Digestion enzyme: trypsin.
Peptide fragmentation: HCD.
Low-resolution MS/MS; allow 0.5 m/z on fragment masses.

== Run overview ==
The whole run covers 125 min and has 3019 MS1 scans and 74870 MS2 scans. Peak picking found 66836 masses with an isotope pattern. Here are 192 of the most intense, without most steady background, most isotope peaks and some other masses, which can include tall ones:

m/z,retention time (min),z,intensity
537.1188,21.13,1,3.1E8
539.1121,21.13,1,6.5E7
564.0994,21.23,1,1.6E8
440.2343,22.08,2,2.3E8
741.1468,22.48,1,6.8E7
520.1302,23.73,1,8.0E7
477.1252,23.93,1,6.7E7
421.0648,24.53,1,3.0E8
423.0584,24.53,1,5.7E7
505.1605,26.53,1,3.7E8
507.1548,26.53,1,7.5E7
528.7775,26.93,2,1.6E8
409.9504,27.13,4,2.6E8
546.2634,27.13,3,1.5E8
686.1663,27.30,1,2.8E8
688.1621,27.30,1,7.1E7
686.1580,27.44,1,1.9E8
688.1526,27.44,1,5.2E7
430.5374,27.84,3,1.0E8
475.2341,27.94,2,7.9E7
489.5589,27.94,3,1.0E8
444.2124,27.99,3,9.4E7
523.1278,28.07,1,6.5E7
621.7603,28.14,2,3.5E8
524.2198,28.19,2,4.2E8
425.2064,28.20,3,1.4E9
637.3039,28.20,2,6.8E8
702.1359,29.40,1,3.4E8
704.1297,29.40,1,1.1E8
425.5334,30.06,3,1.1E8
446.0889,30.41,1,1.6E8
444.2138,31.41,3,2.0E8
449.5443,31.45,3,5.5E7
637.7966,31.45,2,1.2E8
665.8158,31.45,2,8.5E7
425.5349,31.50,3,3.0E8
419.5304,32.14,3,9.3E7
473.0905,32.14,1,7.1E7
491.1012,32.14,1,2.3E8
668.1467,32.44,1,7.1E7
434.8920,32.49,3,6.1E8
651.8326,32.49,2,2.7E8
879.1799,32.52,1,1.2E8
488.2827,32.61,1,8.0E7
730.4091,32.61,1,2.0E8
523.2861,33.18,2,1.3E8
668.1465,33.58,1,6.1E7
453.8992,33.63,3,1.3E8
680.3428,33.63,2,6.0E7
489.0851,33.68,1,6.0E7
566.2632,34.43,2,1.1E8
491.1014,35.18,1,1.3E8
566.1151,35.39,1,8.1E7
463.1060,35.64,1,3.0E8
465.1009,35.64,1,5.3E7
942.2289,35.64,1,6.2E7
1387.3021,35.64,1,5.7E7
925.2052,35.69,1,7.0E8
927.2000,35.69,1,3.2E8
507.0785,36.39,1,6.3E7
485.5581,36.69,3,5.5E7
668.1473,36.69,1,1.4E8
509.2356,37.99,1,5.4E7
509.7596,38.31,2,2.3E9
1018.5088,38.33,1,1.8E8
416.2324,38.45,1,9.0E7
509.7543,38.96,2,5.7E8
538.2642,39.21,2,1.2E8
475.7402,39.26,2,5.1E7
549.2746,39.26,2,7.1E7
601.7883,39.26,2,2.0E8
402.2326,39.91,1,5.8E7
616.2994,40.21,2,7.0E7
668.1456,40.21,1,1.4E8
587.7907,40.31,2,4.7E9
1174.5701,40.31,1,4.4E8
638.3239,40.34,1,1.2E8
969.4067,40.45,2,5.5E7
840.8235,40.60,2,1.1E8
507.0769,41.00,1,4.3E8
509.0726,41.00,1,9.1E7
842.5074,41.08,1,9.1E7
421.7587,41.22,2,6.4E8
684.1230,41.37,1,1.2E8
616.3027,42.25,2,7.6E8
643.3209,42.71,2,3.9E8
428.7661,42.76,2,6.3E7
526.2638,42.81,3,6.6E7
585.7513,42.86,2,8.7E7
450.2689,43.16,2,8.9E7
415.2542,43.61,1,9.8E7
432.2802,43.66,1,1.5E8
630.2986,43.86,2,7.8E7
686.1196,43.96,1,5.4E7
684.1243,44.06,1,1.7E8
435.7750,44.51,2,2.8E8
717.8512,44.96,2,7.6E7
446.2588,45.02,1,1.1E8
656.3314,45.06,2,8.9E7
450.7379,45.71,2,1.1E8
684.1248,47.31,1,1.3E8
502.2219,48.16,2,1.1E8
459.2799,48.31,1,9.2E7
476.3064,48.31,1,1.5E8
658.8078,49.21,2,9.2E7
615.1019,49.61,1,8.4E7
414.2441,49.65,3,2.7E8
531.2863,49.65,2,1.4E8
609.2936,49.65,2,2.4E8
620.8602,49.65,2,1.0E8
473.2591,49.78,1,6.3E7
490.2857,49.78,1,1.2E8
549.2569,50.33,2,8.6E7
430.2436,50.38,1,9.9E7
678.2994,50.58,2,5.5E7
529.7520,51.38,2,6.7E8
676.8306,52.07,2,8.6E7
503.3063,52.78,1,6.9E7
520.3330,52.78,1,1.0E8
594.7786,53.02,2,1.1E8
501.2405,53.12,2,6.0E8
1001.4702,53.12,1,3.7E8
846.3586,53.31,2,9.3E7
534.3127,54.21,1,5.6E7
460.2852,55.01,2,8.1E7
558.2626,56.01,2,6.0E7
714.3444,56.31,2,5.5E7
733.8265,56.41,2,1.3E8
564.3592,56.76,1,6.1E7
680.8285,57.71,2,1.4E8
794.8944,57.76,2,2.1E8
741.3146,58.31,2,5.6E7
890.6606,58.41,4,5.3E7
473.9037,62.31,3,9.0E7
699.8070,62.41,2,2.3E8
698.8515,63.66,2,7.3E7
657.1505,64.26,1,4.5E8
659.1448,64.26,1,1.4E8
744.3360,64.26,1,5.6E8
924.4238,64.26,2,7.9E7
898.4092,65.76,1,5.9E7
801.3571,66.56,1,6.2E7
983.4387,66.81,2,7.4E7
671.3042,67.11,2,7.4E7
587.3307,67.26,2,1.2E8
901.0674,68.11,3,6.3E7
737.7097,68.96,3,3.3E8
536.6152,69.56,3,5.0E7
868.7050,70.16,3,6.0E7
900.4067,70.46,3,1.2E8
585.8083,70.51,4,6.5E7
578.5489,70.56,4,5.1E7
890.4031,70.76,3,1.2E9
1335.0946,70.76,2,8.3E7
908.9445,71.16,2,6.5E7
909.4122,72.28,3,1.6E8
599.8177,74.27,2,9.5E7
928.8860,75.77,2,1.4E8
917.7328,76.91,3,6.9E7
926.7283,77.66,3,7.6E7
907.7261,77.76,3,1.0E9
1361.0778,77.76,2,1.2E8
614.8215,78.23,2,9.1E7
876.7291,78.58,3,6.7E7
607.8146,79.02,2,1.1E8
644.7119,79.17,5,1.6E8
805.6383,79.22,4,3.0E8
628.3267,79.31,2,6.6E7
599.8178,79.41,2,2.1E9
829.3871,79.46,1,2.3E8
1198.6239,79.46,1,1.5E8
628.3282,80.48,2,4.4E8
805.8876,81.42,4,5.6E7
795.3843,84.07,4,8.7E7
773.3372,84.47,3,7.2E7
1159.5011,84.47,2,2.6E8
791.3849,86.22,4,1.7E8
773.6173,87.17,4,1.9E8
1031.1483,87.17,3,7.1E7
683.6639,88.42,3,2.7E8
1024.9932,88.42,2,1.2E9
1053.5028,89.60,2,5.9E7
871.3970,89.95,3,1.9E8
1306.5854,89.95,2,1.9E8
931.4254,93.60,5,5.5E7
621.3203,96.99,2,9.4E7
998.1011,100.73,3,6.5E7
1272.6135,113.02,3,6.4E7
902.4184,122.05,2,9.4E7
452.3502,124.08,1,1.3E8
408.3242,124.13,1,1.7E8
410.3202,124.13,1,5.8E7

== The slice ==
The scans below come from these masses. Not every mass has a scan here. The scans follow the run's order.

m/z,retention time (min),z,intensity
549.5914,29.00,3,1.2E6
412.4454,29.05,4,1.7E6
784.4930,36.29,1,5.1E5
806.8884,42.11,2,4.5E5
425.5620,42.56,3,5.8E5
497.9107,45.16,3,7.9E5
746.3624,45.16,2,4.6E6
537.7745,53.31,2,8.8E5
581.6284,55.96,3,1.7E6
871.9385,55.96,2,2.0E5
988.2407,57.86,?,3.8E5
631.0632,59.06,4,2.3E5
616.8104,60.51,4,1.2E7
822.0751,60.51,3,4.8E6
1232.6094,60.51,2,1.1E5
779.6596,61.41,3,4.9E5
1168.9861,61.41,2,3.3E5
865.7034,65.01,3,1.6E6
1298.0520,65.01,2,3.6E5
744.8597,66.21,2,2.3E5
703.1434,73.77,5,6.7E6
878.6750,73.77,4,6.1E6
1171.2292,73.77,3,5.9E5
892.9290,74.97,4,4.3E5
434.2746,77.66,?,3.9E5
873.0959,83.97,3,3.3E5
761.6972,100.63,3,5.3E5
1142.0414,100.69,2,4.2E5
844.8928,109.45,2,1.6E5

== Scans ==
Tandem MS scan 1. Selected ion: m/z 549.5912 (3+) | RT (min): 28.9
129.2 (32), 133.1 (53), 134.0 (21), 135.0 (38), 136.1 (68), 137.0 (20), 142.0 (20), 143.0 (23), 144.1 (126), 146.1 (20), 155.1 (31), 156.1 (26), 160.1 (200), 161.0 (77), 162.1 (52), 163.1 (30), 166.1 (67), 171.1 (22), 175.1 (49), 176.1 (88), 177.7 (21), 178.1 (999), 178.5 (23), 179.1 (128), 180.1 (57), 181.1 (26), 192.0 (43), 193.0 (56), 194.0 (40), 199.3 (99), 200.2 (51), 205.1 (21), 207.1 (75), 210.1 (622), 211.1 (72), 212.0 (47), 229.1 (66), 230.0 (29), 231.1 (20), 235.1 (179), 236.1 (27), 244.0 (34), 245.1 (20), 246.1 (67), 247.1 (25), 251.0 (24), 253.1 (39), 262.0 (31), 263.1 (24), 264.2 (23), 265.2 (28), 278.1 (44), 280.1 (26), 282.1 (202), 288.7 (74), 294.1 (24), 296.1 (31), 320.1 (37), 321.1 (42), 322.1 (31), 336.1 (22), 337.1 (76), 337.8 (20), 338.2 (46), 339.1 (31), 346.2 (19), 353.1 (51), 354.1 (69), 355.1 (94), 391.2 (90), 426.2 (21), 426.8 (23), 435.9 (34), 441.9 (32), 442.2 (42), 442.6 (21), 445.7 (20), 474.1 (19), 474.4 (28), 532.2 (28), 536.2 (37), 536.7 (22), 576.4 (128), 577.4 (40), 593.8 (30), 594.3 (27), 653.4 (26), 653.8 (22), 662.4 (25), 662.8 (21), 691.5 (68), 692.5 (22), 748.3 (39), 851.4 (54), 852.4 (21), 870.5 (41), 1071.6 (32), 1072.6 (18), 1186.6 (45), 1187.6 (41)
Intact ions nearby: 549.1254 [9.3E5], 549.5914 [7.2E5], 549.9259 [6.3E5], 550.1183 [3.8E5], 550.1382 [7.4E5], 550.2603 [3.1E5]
Annotated peaks: {"y1 +R": 175.1, "y3 +SE": 391.2, "y6 +DGK": 691.5, "y7 +C[+57.0215]": 851.4, "y10 +N[+0.9840]GY": 1186.6, "a2": 199.3, "y5 or b5": 576.4, "immonium Y": 136.1, "y6 13C": 692.5, "y7 13C": 852.4, "y10 13C": 1187.6}
Call: LIPHN[+0.9840]GYC[+57.0215]DGKSER, very likely, 85%

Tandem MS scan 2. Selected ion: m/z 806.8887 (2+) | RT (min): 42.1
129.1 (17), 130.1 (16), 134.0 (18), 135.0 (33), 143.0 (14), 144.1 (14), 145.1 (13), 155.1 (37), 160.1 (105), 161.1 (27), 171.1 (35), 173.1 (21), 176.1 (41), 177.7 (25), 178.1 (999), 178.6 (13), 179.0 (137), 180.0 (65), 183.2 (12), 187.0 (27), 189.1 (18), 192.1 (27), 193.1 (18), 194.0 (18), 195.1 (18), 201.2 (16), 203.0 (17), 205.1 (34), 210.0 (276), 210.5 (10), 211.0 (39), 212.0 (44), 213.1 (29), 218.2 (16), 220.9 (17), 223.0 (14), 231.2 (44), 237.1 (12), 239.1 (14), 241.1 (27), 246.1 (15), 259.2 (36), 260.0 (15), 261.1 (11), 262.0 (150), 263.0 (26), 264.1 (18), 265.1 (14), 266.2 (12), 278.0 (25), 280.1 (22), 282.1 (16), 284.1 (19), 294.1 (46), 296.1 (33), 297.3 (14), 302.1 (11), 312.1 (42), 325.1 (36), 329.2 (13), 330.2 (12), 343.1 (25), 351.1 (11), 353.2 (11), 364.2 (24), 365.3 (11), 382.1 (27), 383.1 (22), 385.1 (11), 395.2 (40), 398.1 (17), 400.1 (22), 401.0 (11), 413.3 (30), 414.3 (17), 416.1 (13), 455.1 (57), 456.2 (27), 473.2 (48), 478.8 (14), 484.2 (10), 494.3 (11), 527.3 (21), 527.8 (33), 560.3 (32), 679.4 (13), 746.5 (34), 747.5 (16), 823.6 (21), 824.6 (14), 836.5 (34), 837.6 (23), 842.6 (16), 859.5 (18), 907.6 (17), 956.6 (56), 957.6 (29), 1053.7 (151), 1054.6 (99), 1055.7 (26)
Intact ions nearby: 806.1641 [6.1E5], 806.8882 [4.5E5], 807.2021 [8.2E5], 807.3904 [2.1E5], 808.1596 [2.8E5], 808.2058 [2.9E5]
Annotated peaks: {"y8": 746.5, "y10 +PL": 956.6, "y11 +P": 1053.7, "b2 +EE": 259.2, "b2-H2O": 241.1, "b3-H2O": 312.1, "b4-H2O": 413.3, "a2": 231.2, "y8 13C": 747.5, "y10 13C": 957.6, "y11 13C": 1054.6}
Call: EEATEPPLGEGGVEAK, very likely, 90%

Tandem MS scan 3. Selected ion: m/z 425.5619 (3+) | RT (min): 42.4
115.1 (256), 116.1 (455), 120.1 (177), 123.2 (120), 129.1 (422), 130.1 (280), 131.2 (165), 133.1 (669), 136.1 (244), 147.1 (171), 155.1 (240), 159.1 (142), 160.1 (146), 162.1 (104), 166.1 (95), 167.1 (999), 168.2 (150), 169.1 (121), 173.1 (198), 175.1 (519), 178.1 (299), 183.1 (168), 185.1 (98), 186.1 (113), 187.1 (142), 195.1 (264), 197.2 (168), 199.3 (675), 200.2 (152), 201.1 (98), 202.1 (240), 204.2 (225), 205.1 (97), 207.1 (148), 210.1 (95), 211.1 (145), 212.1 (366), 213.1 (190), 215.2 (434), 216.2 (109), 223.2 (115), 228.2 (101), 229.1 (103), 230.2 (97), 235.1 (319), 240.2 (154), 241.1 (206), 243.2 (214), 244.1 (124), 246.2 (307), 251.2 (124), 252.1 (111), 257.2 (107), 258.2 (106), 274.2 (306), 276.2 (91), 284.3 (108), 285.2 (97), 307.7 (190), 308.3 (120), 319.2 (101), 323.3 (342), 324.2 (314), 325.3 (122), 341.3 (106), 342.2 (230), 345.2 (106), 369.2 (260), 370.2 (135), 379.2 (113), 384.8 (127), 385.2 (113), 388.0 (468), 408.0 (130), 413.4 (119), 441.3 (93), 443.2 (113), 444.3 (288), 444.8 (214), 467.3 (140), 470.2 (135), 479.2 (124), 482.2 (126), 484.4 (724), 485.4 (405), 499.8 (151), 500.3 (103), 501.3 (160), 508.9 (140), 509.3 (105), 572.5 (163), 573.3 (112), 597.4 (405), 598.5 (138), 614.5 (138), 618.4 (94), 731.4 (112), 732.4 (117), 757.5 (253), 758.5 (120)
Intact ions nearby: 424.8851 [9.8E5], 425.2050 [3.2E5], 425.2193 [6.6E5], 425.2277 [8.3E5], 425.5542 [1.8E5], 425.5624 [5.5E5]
Annotated peaks: {"y1 +R": 175.1, "y2 +V": 274.2, "y7": 731.4, "y8++ +R": 444.3, "y9++ +E": 508.9, "b3 +EEE": 388.0, "b5++ +RA": 308.3, "b9++": 501.3}
Call: EEERALSSVVR, near certain, 99%

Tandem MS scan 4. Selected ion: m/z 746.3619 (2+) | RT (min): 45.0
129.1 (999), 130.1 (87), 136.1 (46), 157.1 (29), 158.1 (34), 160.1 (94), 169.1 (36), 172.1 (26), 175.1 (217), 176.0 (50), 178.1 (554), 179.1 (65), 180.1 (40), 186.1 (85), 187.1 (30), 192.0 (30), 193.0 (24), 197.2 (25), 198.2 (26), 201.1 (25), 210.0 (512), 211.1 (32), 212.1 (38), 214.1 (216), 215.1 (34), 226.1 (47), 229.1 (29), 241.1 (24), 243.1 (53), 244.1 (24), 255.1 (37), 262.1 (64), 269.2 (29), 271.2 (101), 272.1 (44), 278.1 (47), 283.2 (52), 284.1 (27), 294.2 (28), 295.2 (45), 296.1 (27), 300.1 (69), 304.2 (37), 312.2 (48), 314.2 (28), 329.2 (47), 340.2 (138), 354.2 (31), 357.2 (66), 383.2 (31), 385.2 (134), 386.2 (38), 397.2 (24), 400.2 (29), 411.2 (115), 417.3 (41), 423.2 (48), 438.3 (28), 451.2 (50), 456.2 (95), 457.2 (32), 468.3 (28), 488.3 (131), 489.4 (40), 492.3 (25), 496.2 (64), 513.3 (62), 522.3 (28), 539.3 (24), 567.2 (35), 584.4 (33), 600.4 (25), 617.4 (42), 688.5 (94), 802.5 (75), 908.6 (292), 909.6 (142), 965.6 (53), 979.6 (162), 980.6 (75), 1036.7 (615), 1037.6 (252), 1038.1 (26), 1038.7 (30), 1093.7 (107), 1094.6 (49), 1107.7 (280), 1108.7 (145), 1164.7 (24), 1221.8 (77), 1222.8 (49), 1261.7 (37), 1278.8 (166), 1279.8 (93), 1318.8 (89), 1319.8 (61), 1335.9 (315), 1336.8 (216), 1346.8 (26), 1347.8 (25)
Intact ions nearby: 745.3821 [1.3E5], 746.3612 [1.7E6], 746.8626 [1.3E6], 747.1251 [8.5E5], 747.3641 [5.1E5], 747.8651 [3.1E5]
Annotated peaks: {"y1 +R": 175.1, "y2 +E": 304.2, "y3 +L": 417.3, "y4 +A": 488.3, "y5 +E": 617.4, "y6 +A": 688.5, "y8 +YG": 908.6, "y9 +A": 979.6, "y10 +G": 1036.7, "y11 +A": 1107.7, "y12 +N": 1221.8, "y13 +G": 1278.8, "y14 +G": 1335.9, "b2 +[+57.0215]-VG": 214.1, "b3 +G": 271.2, "b4 +N": 385.2, "b5 +A": 456.2, "b6 +G": 513.3, "b7 +A": 584.4, "y5-NH3": 600.4, "y13-NH3": 1261.7, "y14-NH3": 1318.8, "b5-H2O": 438.3, "b6-NH3": 496.2, "b7-NH3": 567.2, "a1": 129.1, "a2": 186.1, "a4": 357.2, "immonium Y": 136.1, "b4 13C": 386.2, "b5 13C": 457.2, "y4 13C": 489.4, "y8 13C": 909.6, "y9 13C": 980.6, "y10 13C": 1037.6, "y11 13C": 1108.7, "y12 13C": 1222.8, "y13 13C": 1279.8, "y14-NH3 13C": 1319.8, "y14 13C": 1336.8}
Call: [+57.0215]-VGGNAGAYGAEALER, very likely, 85%

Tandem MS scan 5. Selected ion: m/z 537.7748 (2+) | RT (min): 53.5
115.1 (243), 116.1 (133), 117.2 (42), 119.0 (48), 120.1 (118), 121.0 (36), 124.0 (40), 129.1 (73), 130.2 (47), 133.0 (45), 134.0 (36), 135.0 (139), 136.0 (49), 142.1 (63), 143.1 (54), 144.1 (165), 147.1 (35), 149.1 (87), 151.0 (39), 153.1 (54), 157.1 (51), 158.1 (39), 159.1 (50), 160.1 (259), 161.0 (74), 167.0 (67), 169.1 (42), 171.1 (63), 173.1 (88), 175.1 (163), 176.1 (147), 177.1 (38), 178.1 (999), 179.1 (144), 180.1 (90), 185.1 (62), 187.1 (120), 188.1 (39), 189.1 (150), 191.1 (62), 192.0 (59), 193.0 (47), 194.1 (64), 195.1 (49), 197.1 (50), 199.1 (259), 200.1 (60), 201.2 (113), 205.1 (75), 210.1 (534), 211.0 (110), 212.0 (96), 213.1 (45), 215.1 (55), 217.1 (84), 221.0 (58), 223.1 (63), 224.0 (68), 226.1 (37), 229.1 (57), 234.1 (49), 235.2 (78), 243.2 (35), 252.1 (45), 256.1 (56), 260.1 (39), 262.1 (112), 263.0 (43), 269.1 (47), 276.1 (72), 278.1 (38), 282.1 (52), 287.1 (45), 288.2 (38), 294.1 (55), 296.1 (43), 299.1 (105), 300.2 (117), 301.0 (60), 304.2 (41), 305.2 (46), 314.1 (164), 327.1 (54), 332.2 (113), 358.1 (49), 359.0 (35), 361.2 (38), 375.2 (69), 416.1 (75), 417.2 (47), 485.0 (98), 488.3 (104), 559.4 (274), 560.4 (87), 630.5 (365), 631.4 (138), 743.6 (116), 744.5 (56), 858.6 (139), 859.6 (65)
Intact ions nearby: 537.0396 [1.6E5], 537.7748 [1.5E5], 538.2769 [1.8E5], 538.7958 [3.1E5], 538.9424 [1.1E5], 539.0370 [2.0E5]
Annotated peaks: {"y1 +R": 175.1, "y3 +AE": 375.2, "y4 +L": 488.3, "y5 +A": 559.4, "y6 +A": 630.5, "y7 +L": 743.6, "y8 +D": 858.6, "b2 +DT": 217.1, "b3 +D": 332.2, "b2-H2O": 199.1, "b3-H2O": 314.1, "a2": 189.1, "y5 13C": 560.4, "y6 13C": 631.4, "y7 13C": 744.5, "y8 13C": 859.6}
Call: DTDLAALAER, near certain, 99%

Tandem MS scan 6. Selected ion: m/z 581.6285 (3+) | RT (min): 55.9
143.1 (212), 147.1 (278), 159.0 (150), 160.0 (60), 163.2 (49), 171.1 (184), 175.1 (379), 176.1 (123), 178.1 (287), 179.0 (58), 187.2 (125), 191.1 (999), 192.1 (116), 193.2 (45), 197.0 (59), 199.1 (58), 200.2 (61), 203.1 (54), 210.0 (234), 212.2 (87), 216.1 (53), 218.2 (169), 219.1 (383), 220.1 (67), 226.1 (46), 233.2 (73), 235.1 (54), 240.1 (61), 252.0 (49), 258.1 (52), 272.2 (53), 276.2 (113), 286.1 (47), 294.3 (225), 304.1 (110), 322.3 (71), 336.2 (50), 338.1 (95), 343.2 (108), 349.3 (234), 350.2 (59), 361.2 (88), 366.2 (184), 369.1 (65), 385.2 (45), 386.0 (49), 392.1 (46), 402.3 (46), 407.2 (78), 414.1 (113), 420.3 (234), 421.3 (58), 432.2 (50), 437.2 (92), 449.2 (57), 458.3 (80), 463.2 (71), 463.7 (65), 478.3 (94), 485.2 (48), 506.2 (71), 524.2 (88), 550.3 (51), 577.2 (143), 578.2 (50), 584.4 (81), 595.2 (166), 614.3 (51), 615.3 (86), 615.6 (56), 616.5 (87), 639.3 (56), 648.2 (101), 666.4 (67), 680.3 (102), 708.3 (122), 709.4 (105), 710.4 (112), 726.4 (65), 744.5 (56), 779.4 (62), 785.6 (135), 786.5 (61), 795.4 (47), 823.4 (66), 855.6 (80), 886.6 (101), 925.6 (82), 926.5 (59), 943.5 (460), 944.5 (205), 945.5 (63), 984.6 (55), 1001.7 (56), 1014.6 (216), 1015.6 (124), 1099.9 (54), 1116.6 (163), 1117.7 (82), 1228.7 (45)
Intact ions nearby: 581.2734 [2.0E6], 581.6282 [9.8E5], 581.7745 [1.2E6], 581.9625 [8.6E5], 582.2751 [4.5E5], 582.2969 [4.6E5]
Annotated peaks: {"y1 +K": 147.1, "y2 +F": 294.3, "y3 +L": 407.2, "y4 +A": 478.3, "y5 +H": 615.3, "y6 +E": 744.5, "y7++ +Q": 437.2, "y8 +E": 1001.7, "y9 +D": 1116.6, "y11++ +NQ": 680.3, "b2 +LG": 171.1, "b4 +LT": 385.2, "y2-H2O": 276.2, "y6-H2O": 726.4, "a2": 143.1, "y9 13C": 1117.7}
Call: LGLTNQDEQEHALFK, very likely, 90%

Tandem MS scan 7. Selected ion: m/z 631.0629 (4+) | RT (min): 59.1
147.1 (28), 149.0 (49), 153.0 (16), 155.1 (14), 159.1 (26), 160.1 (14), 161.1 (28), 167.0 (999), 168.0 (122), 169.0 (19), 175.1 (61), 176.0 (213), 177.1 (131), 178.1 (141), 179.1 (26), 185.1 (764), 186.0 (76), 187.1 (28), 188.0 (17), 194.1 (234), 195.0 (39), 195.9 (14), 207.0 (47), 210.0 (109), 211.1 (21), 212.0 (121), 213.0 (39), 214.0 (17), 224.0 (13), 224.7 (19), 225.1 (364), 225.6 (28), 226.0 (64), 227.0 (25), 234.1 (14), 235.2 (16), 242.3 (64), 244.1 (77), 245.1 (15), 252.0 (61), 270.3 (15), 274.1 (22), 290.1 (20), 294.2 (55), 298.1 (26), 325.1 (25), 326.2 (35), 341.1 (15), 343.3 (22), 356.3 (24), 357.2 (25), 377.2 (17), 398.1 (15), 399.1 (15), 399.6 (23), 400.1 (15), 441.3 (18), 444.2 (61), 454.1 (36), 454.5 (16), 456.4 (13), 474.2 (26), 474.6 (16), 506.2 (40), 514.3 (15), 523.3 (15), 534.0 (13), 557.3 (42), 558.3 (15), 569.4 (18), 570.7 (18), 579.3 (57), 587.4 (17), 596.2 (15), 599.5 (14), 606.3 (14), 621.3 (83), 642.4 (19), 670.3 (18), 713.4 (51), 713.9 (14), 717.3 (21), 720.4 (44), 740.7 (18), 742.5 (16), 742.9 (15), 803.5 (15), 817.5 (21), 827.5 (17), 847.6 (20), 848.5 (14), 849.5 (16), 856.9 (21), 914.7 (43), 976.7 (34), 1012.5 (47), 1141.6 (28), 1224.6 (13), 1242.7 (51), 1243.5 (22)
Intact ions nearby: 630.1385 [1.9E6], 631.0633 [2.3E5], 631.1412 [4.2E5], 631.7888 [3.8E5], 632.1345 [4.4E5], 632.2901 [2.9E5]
Annotated peaks: {"y1 +R": 175.1, "y3++ +ED": 210.0, "y4 +S": 506.2, "y5 +D": 621.3, "y6 +V": 720.4, "y8 +YE": 1012.5, "y9 +E": 1141.6, "y10 +T": 1242.7, "b6": 713.4, "b6++": 357.2, "a2": 242.3, "y10 13C": 1243.5}
Call: [+57.0215]-VLKEDALPDLKTEYEVDSEDR, toss-up, 55%; alternatively VLKED[+57.0215]ALPDLKTEYEVDSEDR, long shot, 5%; alternatively VLKE[+57.0215]DALPDLKTEYEVDSEDR, long shot, 5%
Positional isomers that this scan does not fully resolve.

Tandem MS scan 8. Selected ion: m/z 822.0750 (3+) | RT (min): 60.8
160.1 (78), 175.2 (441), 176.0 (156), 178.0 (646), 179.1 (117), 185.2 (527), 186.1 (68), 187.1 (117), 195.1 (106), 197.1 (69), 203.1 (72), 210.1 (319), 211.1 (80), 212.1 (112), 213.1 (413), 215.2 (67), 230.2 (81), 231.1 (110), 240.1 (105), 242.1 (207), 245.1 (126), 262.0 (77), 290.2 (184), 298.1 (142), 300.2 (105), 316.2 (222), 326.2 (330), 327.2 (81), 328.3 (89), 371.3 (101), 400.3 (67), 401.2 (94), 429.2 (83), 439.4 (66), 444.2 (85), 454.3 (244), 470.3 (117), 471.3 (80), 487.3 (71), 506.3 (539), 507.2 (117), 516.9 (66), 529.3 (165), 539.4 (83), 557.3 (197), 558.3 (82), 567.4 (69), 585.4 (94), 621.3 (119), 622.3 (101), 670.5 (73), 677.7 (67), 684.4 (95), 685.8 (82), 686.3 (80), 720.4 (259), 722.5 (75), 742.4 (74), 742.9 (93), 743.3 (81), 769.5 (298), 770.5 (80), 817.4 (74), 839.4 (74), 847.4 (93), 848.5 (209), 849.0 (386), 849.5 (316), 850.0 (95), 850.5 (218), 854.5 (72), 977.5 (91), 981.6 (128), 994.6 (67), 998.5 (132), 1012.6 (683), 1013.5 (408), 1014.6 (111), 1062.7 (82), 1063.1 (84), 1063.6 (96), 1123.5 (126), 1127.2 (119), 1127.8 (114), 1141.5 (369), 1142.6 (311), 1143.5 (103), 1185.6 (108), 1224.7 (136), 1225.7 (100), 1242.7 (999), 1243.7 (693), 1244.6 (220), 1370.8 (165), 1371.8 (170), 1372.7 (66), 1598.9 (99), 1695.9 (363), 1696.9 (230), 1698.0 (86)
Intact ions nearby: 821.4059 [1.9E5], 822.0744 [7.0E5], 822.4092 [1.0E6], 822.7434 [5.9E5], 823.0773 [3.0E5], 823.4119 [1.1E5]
Annotated peaks: {"y1 +R": 175.2, "y2 +D": 290.2, "y3++ +E": 210.1, "y4 +S": 506.3, "y5 +D": 621.3, "y6 +V": 720.4, "y7 +E": 849.5, "y8 +Y": 1012.6, "y9 +E": 1141.5, "y10 +T": 1242.7, "y11 +K": 1370.8, "y11++": 685.8, "y12++ +L": 742.4, "y13 +D": 1598.9, "y14 +P": 1695.9, "y18++": 1062.7, "b2 +VL": 213.1, "b4 +KE": 470.3, "b5 +D": 585.4, "b7 +AL": 769.5, "b9 +PD": 981.6, "y3-H2O": 401.2, "y8-H2O": 994.6, "y9-H2O": 1123.5, "y14-H2O++": 839.4, "b5-H2O": 567.4, "a2": 185.2, "y14++ or b8-H2O": 848.5, "y4 13C": 507.2, "b7 13C": 770.5, "y8 13C": 1013.5, "y9 13C": 1142.6, "y10 13C": 1243.7, "y11 13C": 1371.8, "y14 13C": 1696.9}
Call: VLKEDALPDLKTEYEVDSEDR, near certain, 99%

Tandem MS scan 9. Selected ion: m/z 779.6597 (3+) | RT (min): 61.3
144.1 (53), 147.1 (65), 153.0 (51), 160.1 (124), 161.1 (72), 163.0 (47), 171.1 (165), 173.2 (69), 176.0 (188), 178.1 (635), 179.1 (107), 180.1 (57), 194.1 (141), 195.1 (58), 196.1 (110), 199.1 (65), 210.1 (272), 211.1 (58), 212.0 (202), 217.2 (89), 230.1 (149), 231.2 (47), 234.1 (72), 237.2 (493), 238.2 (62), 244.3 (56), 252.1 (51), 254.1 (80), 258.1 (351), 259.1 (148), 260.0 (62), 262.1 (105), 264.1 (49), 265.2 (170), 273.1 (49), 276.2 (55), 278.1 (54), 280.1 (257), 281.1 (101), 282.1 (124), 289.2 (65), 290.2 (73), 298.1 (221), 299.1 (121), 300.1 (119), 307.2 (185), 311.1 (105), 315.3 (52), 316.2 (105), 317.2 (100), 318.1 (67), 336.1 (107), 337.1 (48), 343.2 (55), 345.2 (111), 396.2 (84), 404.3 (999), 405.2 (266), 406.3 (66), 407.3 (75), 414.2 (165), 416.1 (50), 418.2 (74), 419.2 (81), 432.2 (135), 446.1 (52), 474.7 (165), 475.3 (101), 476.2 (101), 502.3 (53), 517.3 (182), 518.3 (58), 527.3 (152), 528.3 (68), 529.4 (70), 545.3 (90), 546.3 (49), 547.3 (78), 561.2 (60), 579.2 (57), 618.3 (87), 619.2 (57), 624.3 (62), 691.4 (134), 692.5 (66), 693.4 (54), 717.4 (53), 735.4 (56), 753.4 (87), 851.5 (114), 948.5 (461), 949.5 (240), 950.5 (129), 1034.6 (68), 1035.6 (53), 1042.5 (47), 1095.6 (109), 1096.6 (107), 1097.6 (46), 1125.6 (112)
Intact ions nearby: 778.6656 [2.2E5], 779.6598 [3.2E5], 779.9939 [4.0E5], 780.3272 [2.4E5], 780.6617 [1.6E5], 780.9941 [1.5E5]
Annotated peaks: {"y1 +K": 147.1, "y2 +C[+57.0215]": 307.2, "y3 +P": 404.3, "y4 +I": 517.3, "y6 +SS": 691.4, "y7 +C[+57.0215]": 851.5, "y8 +P": 948.5, "y8++": 474.7, "y9 +F": 1095.6, "b2 +TY": 265.2, "b3 +A": 336.1, "b4 +A": 407.3, "b6 +GC[+57.0215]": 624.3, "b7 +E": 753.4, "b9 +EC[+57.0215]": 1042.5, "y2-H2O": 289.2, "y2-NH3": 290.2, "a2": 237.2, "y3 13C": 405.2, "y4 13C": 518.3, "y6 13C": 692.5, "y8 13C": 949.5}
Call: TYAAGC[+57.0215]EEC[+57.0215]TVFPC[+57.0215]SSIPC[+57.0215]K, near certain, 99%

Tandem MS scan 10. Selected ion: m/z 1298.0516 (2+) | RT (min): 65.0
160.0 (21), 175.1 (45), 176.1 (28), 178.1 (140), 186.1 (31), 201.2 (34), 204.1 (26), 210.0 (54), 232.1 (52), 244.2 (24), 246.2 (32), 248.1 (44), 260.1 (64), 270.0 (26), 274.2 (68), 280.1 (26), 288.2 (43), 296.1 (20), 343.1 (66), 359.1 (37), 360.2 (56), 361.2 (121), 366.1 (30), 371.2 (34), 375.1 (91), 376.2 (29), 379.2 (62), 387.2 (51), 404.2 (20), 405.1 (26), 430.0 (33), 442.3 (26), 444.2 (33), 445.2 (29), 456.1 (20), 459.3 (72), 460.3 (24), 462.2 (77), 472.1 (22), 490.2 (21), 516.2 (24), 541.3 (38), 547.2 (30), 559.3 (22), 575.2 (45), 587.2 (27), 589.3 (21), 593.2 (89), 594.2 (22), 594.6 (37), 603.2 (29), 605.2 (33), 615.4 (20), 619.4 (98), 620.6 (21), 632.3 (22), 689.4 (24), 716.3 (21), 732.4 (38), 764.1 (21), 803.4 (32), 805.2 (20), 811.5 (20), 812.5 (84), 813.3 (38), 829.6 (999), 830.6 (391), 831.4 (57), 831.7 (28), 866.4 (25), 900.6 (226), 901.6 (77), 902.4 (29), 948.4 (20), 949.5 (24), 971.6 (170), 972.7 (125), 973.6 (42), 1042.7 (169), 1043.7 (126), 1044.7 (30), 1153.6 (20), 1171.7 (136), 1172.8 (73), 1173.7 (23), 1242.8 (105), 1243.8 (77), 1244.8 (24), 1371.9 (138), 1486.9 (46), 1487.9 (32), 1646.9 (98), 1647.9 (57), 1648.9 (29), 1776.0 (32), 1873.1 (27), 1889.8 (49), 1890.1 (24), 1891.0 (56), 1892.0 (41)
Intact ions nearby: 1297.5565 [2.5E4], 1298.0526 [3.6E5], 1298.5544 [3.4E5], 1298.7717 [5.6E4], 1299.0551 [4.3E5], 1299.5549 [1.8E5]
Annotated peaks: {"y1 +R": 175.1, "y2 +A": 246.2, "y3 +N": 360.2, "y4 +V": 459.3, "y5 +C[+57.0215]": 619.4, "y6 +L": 732.4, "y7 +P": 829.6, "y8 +A": 900.6, "y9 +A": 971.6, "y10 +A": 1042.7, "y11 +E": 1171.7, "y12 +A": 1242.8, "y13 +E": 1371.9, "y14 +D": 1486.9, "y15 +C[+57.0215]": 1646.9, "y16 +E": 1776.0, "b3 +MSC[+57.0215]": 379.2, "b5 +VD": 593.2, "b8 +INE": 949.5, "y4-NH3": 442.3, "y7-H2O": 811.5, "y7-NH3": 812.5, "y11-H2O": 1153.6, "b2-H2O": 201.2, "b3-H2O": 361.2, "b5-H2O": 575.2, "b7-NH3": 803.4, "b5 13C": 594.2, "y7-NH3 13C": 813.3, "y7 13C": 830.6, "y8 13C": 901.6, "y9 13C": 972.7, "y10 13C": 1043.7, "y11 13C": 1172.8, "y12 13C": 1243.8, "y14 13C": 1487.9, "y15 13C": 1647.9}
Call: MSC[+57.0215]VDINEC[+57.0215]DEAEAAAPLC[+57.0215]VNAR, near certain, 99%

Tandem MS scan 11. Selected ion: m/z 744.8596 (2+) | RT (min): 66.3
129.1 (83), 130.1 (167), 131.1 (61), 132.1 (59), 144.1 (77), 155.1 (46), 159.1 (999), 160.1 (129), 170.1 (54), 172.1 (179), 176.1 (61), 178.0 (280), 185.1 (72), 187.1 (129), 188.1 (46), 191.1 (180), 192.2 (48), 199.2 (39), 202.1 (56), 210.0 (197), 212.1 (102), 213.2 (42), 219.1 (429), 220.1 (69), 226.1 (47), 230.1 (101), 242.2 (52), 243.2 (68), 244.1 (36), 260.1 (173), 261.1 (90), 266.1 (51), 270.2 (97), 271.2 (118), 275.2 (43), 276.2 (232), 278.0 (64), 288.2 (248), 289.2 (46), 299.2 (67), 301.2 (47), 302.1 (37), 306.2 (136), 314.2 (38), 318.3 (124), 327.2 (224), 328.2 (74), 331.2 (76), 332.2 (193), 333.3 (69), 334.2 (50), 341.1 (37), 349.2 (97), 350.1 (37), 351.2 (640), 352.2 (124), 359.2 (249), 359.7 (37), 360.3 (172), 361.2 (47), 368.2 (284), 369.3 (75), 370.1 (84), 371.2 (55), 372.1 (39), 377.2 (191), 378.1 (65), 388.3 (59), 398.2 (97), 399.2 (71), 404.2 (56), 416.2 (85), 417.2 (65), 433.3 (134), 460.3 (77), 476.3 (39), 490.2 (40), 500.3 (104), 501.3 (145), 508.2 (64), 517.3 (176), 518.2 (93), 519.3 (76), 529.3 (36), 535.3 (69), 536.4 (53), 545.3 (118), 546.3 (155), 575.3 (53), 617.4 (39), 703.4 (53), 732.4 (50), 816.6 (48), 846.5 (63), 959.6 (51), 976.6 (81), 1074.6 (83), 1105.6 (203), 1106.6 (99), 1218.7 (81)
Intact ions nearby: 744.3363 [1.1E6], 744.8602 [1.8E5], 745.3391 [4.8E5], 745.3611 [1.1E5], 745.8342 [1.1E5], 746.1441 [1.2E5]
Annotated peaks: {"y4": 460.3, "y5 +D": 575.3, "y6 +Q": 703.4, "y8 +C[+57.0215]L": 976.6, "y9 +E": 1105.6, "y10 +L": 1218.7, "b2 +GN": 172.1, "b3 +V": 271.2, "b2-NH3": 155.1, "a2": 144.1, "a3": 243.2, "y9 13C": 1106.6}
Call: GNVLEC[+57.0215]LQDGERV, very likely, 90%

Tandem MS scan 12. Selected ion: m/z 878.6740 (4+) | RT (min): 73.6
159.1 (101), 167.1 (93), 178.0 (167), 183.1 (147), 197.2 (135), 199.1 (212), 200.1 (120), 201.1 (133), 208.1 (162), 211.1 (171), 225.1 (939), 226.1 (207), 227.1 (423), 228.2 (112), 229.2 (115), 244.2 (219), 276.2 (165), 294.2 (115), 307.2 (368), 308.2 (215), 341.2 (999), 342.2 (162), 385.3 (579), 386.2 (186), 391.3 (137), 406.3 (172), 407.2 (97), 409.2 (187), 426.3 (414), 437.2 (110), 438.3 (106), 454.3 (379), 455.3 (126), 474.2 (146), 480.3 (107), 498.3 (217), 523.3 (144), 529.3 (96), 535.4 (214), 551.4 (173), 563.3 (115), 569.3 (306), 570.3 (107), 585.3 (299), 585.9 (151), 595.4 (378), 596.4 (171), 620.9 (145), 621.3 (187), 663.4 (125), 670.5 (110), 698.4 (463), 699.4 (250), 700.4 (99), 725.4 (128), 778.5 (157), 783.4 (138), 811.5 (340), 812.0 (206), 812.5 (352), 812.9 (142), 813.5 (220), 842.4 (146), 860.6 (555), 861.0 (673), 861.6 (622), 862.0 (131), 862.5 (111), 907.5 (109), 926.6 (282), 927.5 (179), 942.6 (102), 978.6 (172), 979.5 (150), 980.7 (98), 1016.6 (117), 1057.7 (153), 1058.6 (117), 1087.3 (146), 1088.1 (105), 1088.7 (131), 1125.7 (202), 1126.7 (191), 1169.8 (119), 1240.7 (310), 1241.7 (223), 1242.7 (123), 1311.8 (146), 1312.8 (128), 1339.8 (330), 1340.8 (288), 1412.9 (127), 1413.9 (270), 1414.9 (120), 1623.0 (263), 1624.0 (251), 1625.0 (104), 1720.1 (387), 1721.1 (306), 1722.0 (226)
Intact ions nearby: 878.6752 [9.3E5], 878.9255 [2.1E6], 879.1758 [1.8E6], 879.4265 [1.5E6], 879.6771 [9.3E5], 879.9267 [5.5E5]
Annotated peaks: {"y2 +C[+57.0215]K": 307.2, "y3 +V": 406.3, "y4 +E": 535.4, "y5 +K": 663.4, "y6 +D": 778.5, "y7 +E": 907.5, "y7++": 454.3, "y8 +A": 978.6, "y9 +F": 1125.7, "y11 +AD": 1311.8, "y12 +T": 1412.9, "y14 +PL": 1623.0, "y14++": 812.0, "y15 +P": 1720.1, "y15++": 860.6, "y19++": 1087.3, "y19+++": 725.4, "b2 +SH": 225.1, "b3 +C[+57.0215]": 385.3, "b4 +I": 498.3, "b5 +A": 569.3, "b6 +E": 698.4, "b7 +I": 811.5, "b8 +D": 926.6, "b10 +KD": 1169.8, "b10++": 585.3, "b12 +AV": 1339.8, "b4-H2O": 480.3, "b5-H2O": 551.4, "a2": 197.2, "b11++ or y10++": 620.9, "b12++ or a6": 670.5, "b14++ or a7": 783.4, "y10 or b11": 1240.7, "b3 13C": 386.2, "b5 13C": 570.3, "b6 13C": 699.4, "b8 13C": 927.5, "y11 13C": 1312.8, "b12 13C": 1340.8, "y14 13C": 1624.0, "y15 13C": 1721.1}
Call: SHC[+57.0215]IAEIDKDAVPENLPPLTADFAEDKEVC[+57.0215]K, near certain, 99%

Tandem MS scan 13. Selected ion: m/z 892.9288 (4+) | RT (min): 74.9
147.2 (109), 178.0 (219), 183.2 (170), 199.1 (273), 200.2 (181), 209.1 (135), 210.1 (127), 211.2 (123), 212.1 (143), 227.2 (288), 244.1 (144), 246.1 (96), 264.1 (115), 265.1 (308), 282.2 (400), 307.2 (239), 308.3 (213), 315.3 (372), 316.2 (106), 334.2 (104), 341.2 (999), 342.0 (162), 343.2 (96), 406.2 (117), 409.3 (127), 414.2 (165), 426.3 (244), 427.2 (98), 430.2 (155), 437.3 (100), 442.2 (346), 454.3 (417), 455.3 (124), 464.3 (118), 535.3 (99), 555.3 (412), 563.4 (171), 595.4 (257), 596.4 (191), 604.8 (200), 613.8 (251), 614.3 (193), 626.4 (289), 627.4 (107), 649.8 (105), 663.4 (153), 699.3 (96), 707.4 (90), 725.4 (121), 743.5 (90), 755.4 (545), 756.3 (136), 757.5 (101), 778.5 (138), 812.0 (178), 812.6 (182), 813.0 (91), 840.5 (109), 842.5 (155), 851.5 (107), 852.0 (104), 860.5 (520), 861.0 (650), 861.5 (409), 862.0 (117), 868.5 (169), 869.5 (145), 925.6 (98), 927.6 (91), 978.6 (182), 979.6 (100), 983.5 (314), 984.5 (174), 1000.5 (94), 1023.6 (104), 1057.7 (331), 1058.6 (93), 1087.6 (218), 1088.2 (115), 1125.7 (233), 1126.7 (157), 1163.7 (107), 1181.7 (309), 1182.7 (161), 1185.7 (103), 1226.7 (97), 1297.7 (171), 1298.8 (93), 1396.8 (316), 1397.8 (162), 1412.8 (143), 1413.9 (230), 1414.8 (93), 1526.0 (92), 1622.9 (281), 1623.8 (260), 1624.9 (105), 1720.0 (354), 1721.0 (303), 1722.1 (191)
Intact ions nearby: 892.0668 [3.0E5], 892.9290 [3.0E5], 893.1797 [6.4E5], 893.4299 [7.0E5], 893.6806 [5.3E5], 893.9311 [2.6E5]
Annotated peaks: {"y1 +K": 147.2, "y2 +C[+57.0215]": 307.2, "y3 +V": 406.2, "y4 +E": 535.3, "y5 +K": 663.4, "y6 +D": 778.5, "y7++ +E": 454.3, "y8 +A": 978.6, "y9 +F": 1125.7, "y9++": 563.4, "y12 +TAD": 1412.8, "y13 +L": 1526.0, "y15 +PP": 1720.0, "y15++": 860.5, "y19+++": 725.4, "b2 +[+57.0215]-SH": 282.2, "b3 +C[+57.0215]": 442.2, "b4 +I": 555.3, "b5 +A": 626.4, "b6 +E": 755.4, "b7 +I": 868.5, "b8 +D": 983.5, "b10 +KD": 1226.7, "b10++": 613.8, "b11 +A": 1297.7, "b12 +V": 1396.8, "b16++": 925.6, "a3": 414.2, "a7": 840.5, "b14++ or y14++": 812.0, "y14 or b14": 1622.9, "b5 13C": 627.4, "b6 13C": 756.3, "y8 13C": 979.6, "b8 13C": 984.5, "y9 13C": 1126.7, "b11 13C": 1298.8, "b12 13C": 1397.8, "y15 13C": 1721.0}
Call: [+57.0215]-SHC[+57.0215]IAEIDKDAVPENLPPLTADFAEDKEVC[+57.0215]K, toss-up, 45%; alternatively SH[+57.0215]C[+57.0215]IAEIDKDAVPENLPPLTADFAEDKEVC[+57.0215]K, long shot, 30%
Positional isomers that this scan does not fully resolve.

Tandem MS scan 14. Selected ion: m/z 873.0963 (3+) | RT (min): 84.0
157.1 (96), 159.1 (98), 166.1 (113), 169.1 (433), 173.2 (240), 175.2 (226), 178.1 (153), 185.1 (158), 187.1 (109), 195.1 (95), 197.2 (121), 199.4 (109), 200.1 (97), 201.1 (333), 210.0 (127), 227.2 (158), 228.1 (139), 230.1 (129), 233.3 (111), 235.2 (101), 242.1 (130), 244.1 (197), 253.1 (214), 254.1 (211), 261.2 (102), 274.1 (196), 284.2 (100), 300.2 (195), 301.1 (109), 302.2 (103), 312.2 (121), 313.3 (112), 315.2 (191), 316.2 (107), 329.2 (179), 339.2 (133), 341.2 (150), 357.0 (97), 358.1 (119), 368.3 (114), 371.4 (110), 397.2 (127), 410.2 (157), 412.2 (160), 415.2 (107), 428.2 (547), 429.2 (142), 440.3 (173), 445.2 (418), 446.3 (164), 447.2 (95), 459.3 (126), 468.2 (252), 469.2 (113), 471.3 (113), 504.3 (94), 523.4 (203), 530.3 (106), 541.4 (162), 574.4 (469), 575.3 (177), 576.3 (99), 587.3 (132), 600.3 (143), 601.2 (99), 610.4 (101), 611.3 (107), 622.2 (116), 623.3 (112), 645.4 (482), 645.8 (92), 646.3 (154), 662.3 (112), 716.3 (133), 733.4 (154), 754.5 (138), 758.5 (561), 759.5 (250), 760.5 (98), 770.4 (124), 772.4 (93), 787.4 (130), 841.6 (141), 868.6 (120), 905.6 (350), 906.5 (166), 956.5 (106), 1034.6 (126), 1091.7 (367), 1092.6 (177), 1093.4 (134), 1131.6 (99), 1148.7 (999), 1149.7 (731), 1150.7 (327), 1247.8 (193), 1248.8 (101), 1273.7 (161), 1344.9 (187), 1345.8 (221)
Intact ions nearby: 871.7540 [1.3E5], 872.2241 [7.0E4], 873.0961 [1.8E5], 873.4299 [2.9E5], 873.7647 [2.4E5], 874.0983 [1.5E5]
Annotated peaks: {"y1 +R": 175.2, "y2 +V": 274.1, "y5 +GGG": 445.2, "y6 +E": 574.4, "y7 +A": 645.4, "y8 +L": 758.5, "y9 +F": 905.6, "y10 +E": 1034.6, "y11 +G": 1091.7, "y12 +G": 1148.7, "y13 +V": 1247.8, "y14 +P": 1344.9, "b2 +SL": 201.1, "b3 +V": 300.2, "b5 +GA": 428.2, "b6 +I": 541.4, "b8 +QT": 770.4, "b9 +A": 841.6, "b10 +D": 956.5, "b13 +DSD": 1273.7, "b4-H2O": 339.2, "b6-H2O": 523.4, "a2": 173.2, "b5 13C": 429.2, "y5 13C": 446.3, "y6 13C": 575.3, "y8 13C": 759.5, "y9 13C": 906.5, "y11 13C": 1092.6, "y12 13C": 1149.7, "y13 13C": 1248.8}
Call: SLVGAIQTADDSDPVGGEFLAEGGGVR, near certain, 99%

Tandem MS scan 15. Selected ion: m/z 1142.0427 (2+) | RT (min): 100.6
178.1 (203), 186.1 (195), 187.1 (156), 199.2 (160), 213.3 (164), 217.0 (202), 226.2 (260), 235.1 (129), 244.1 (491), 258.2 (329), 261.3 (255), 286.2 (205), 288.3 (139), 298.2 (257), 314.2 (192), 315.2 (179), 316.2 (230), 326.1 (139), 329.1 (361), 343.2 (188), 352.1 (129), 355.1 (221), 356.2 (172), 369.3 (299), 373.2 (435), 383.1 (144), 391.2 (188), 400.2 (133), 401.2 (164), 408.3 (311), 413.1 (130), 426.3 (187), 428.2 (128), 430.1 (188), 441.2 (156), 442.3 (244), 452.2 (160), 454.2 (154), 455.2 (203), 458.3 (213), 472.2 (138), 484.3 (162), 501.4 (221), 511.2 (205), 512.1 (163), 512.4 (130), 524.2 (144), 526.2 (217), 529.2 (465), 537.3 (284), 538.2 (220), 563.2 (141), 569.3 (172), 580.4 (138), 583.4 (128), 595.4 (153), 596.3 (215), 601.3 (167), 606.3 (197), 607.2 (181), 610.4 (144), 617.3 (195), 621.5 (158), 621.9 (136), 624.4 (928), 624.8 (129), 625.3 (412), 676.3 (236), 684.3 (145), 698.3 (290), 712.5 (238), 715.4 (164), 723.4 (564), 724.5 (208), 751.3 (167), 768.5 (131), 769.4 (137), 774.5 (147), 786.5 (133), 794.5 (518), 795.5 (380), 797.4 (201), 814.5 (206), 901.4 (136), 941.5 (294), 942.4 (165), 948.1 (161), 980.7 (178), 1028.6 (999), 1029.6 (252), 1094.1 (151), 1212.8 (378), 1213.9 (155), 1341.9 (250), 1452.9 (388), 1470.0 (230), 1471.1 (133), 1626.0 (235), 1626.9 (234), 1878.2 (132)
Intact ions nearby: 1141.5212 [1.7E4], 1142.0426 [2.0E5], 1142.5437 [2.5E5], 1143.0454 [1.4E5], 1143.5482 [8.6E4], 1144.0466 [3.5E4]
Annotated peaks: {"y2 +NK": 261.3, "y3 +F": 408.3, "y4 +E": 537.3, "y5 +S": 624.4, "y6 +V": 723.4, "y7 +A": 794.5, "y8 +F": 941.5, "y9 +S": 1028.6, "y11 +AL": 1212.8, "y15": 1626.0, "b2 +AD": 187.1, "b3 +V": 286.2, "b4 +N": 400.2, "b5 +E": 529.2, "b7 +EG": 715.4, "b8 +V": 814.5, "b5-H2O": 511.2, "b7-NH3": 698.3, "b8-NH3": 797.4, "a3": 258.2, "a5": 501.4, "a8": 786.5, "y6 13C": 724.5, "y9 13C": 1029.6, "y11 13C": 1213.9, "y15 13C": 1626.9}
Call: ADVNEEGVQEALSFAVSEFNK, near certain, 99%

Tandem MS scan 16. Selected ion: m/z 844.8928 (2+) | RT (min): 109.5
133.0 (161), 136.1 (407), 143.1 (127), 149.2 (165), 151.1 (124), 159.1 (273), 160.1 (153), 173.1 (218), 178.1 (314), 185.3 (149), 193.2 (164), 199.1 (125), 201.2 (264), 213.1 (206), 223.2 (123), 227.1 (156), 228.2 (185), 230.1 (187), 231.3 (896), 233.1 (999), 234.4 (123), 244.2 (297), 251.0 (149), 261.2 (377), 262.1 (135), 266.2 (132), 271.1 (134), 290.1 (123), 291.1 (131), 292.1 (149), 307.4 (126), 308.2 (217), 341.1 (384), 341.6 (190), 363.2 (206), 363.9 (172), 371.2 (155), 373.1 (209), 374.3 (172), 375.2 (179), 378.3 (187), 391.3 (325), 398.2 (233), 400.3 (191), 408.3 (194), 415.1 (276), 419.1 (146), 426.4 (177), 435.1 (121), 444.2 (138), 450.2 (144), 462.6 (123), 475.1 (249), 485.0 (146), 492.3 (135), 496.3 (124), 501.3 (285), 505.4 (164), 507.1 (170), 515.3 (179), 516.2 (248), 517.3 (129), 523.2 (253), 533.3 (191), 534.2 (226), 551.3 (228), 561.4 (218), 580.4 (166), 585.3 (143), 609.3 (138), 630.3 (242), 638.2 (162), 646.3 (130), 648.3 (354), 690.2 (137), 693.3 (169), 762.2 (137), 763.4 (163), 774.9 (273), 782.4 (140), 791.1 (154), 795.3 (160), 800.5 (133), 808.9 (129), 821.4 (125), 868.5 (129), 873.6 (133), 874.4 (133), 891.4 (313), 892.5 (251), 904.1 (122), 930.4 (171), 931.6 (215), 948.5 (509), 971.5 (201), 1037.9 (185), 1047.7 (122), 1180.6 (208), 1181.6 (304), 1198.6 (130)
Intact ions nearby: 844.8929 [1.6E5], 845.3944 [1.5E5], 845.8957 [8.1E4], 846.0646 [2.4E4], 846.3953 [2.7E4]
Annotated peaks: {"y2 +LV": 231.3, "y3 +F": 378.3, "b2 +WG": 244.2, "b3 +F": 391.3, "b4 +C[+57.0215]": 551.3, "b5 +P": 648.3, "b6 +D": 763.4, "b7 +Q": 891.4, "b8 +G": 948.5, "b10 +YS": 1198.6, "b4-H2O": 533.3, "b5-H2O": 630.3, "b7-NH3": 874.4, "b8-H2O": 930.4, "a3": 363.2, "immonium Y": 136.1}
Call: WGFC[+57.0215]PDQGYSLFLV, near certain, 99%

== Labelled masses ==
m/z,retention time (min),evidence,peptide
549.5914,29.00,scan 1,LIPHN[+0.9840]GYC[+57.0215]DGKSER
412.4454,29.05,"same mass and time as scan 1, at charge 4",LIPHN[+0.9840]GYC[+57.0215]DGKSER
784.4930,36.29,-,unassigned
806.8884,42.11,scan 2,EEATEPPLGEGGVEAK
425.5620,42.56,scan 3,EEERALSSVVR
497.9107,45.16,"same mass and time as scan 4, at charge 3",[+57.0215]-VGGNAGAYGAEALER
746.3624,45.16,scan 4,[+57.0215]-VGGNAGAYGAEALER
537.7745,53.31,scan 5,DTDLAALAER
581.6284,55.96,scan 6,LGLTNQDEQEHALFK
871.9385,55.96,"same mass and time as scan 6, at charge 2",LGLTNQDEQEHALFK
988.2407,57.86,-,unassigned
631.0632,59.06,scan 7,[+57.0215]-VLKEDALPDLKTEYEVDSEDR (uncertain)
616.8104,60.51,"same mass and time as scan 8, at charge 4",VLKEDALPDLKTEYEVDSEDR
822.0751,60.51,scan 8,VLKEDALPDLKTEYEVDSEDR
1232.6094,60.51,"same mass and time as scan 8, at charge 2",VLKEDALPDLKTEYEVDSEDR
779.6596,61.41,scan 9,TYAAGC[+57.0215]EEC[+57.0215]TVFPC[+57.0215]SSIPC[+57.0215]K
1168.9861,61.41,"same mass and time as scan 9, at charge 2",TYAAGC[+57.0215]EEC[+57.0215]TVFPC[+57.0215]SSIPC[+57.0215]K
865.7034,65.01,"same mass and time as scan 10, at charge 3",MSC[+57.0215]VDINEC[+57.0215]DEAEAAAPLC[+57.0215]VNAR
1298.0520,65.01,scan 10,MSC[+57.0215]VDINEC[+57.0215]DEAEAAAPLC[+57.0215]VNAR
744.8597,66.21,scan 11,GNVLEC[+57.0215]LQDGERV
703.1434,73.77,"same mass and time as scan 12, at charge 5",SHC[+57.0215]IAEIDKDAVPENLPPLTADFAEDKEVC[+57.0215]K
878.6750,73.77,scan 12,SHC[+57.0215]IAEIDKDAVPENLPPLTADFAEDKEVC[+57.0215]K
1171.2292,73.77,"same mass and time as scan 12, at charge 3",SHC[+57.0215]IAEIDKDAVPENLPPLTADFAEDKEVC[+57.0215]K
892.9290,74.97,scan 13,[+57.0215]-SHC[+57.0215]IAEIDKDAVPENLPPLTADFAEDKEVC[+57.0215]K (only a guess)
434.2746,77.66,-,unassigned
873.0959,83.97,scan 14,SLVGAIQTADDSDPVGGEFLAEGGGVR
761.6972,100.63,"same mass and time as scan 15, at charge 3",ADVNEEGVQEALSFAVSEFNK
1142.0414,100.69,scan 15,ADVNEEGVQEALSFAVSEFNK
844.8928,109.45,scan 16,WGFC[+57.0215]PDQGYSLFLV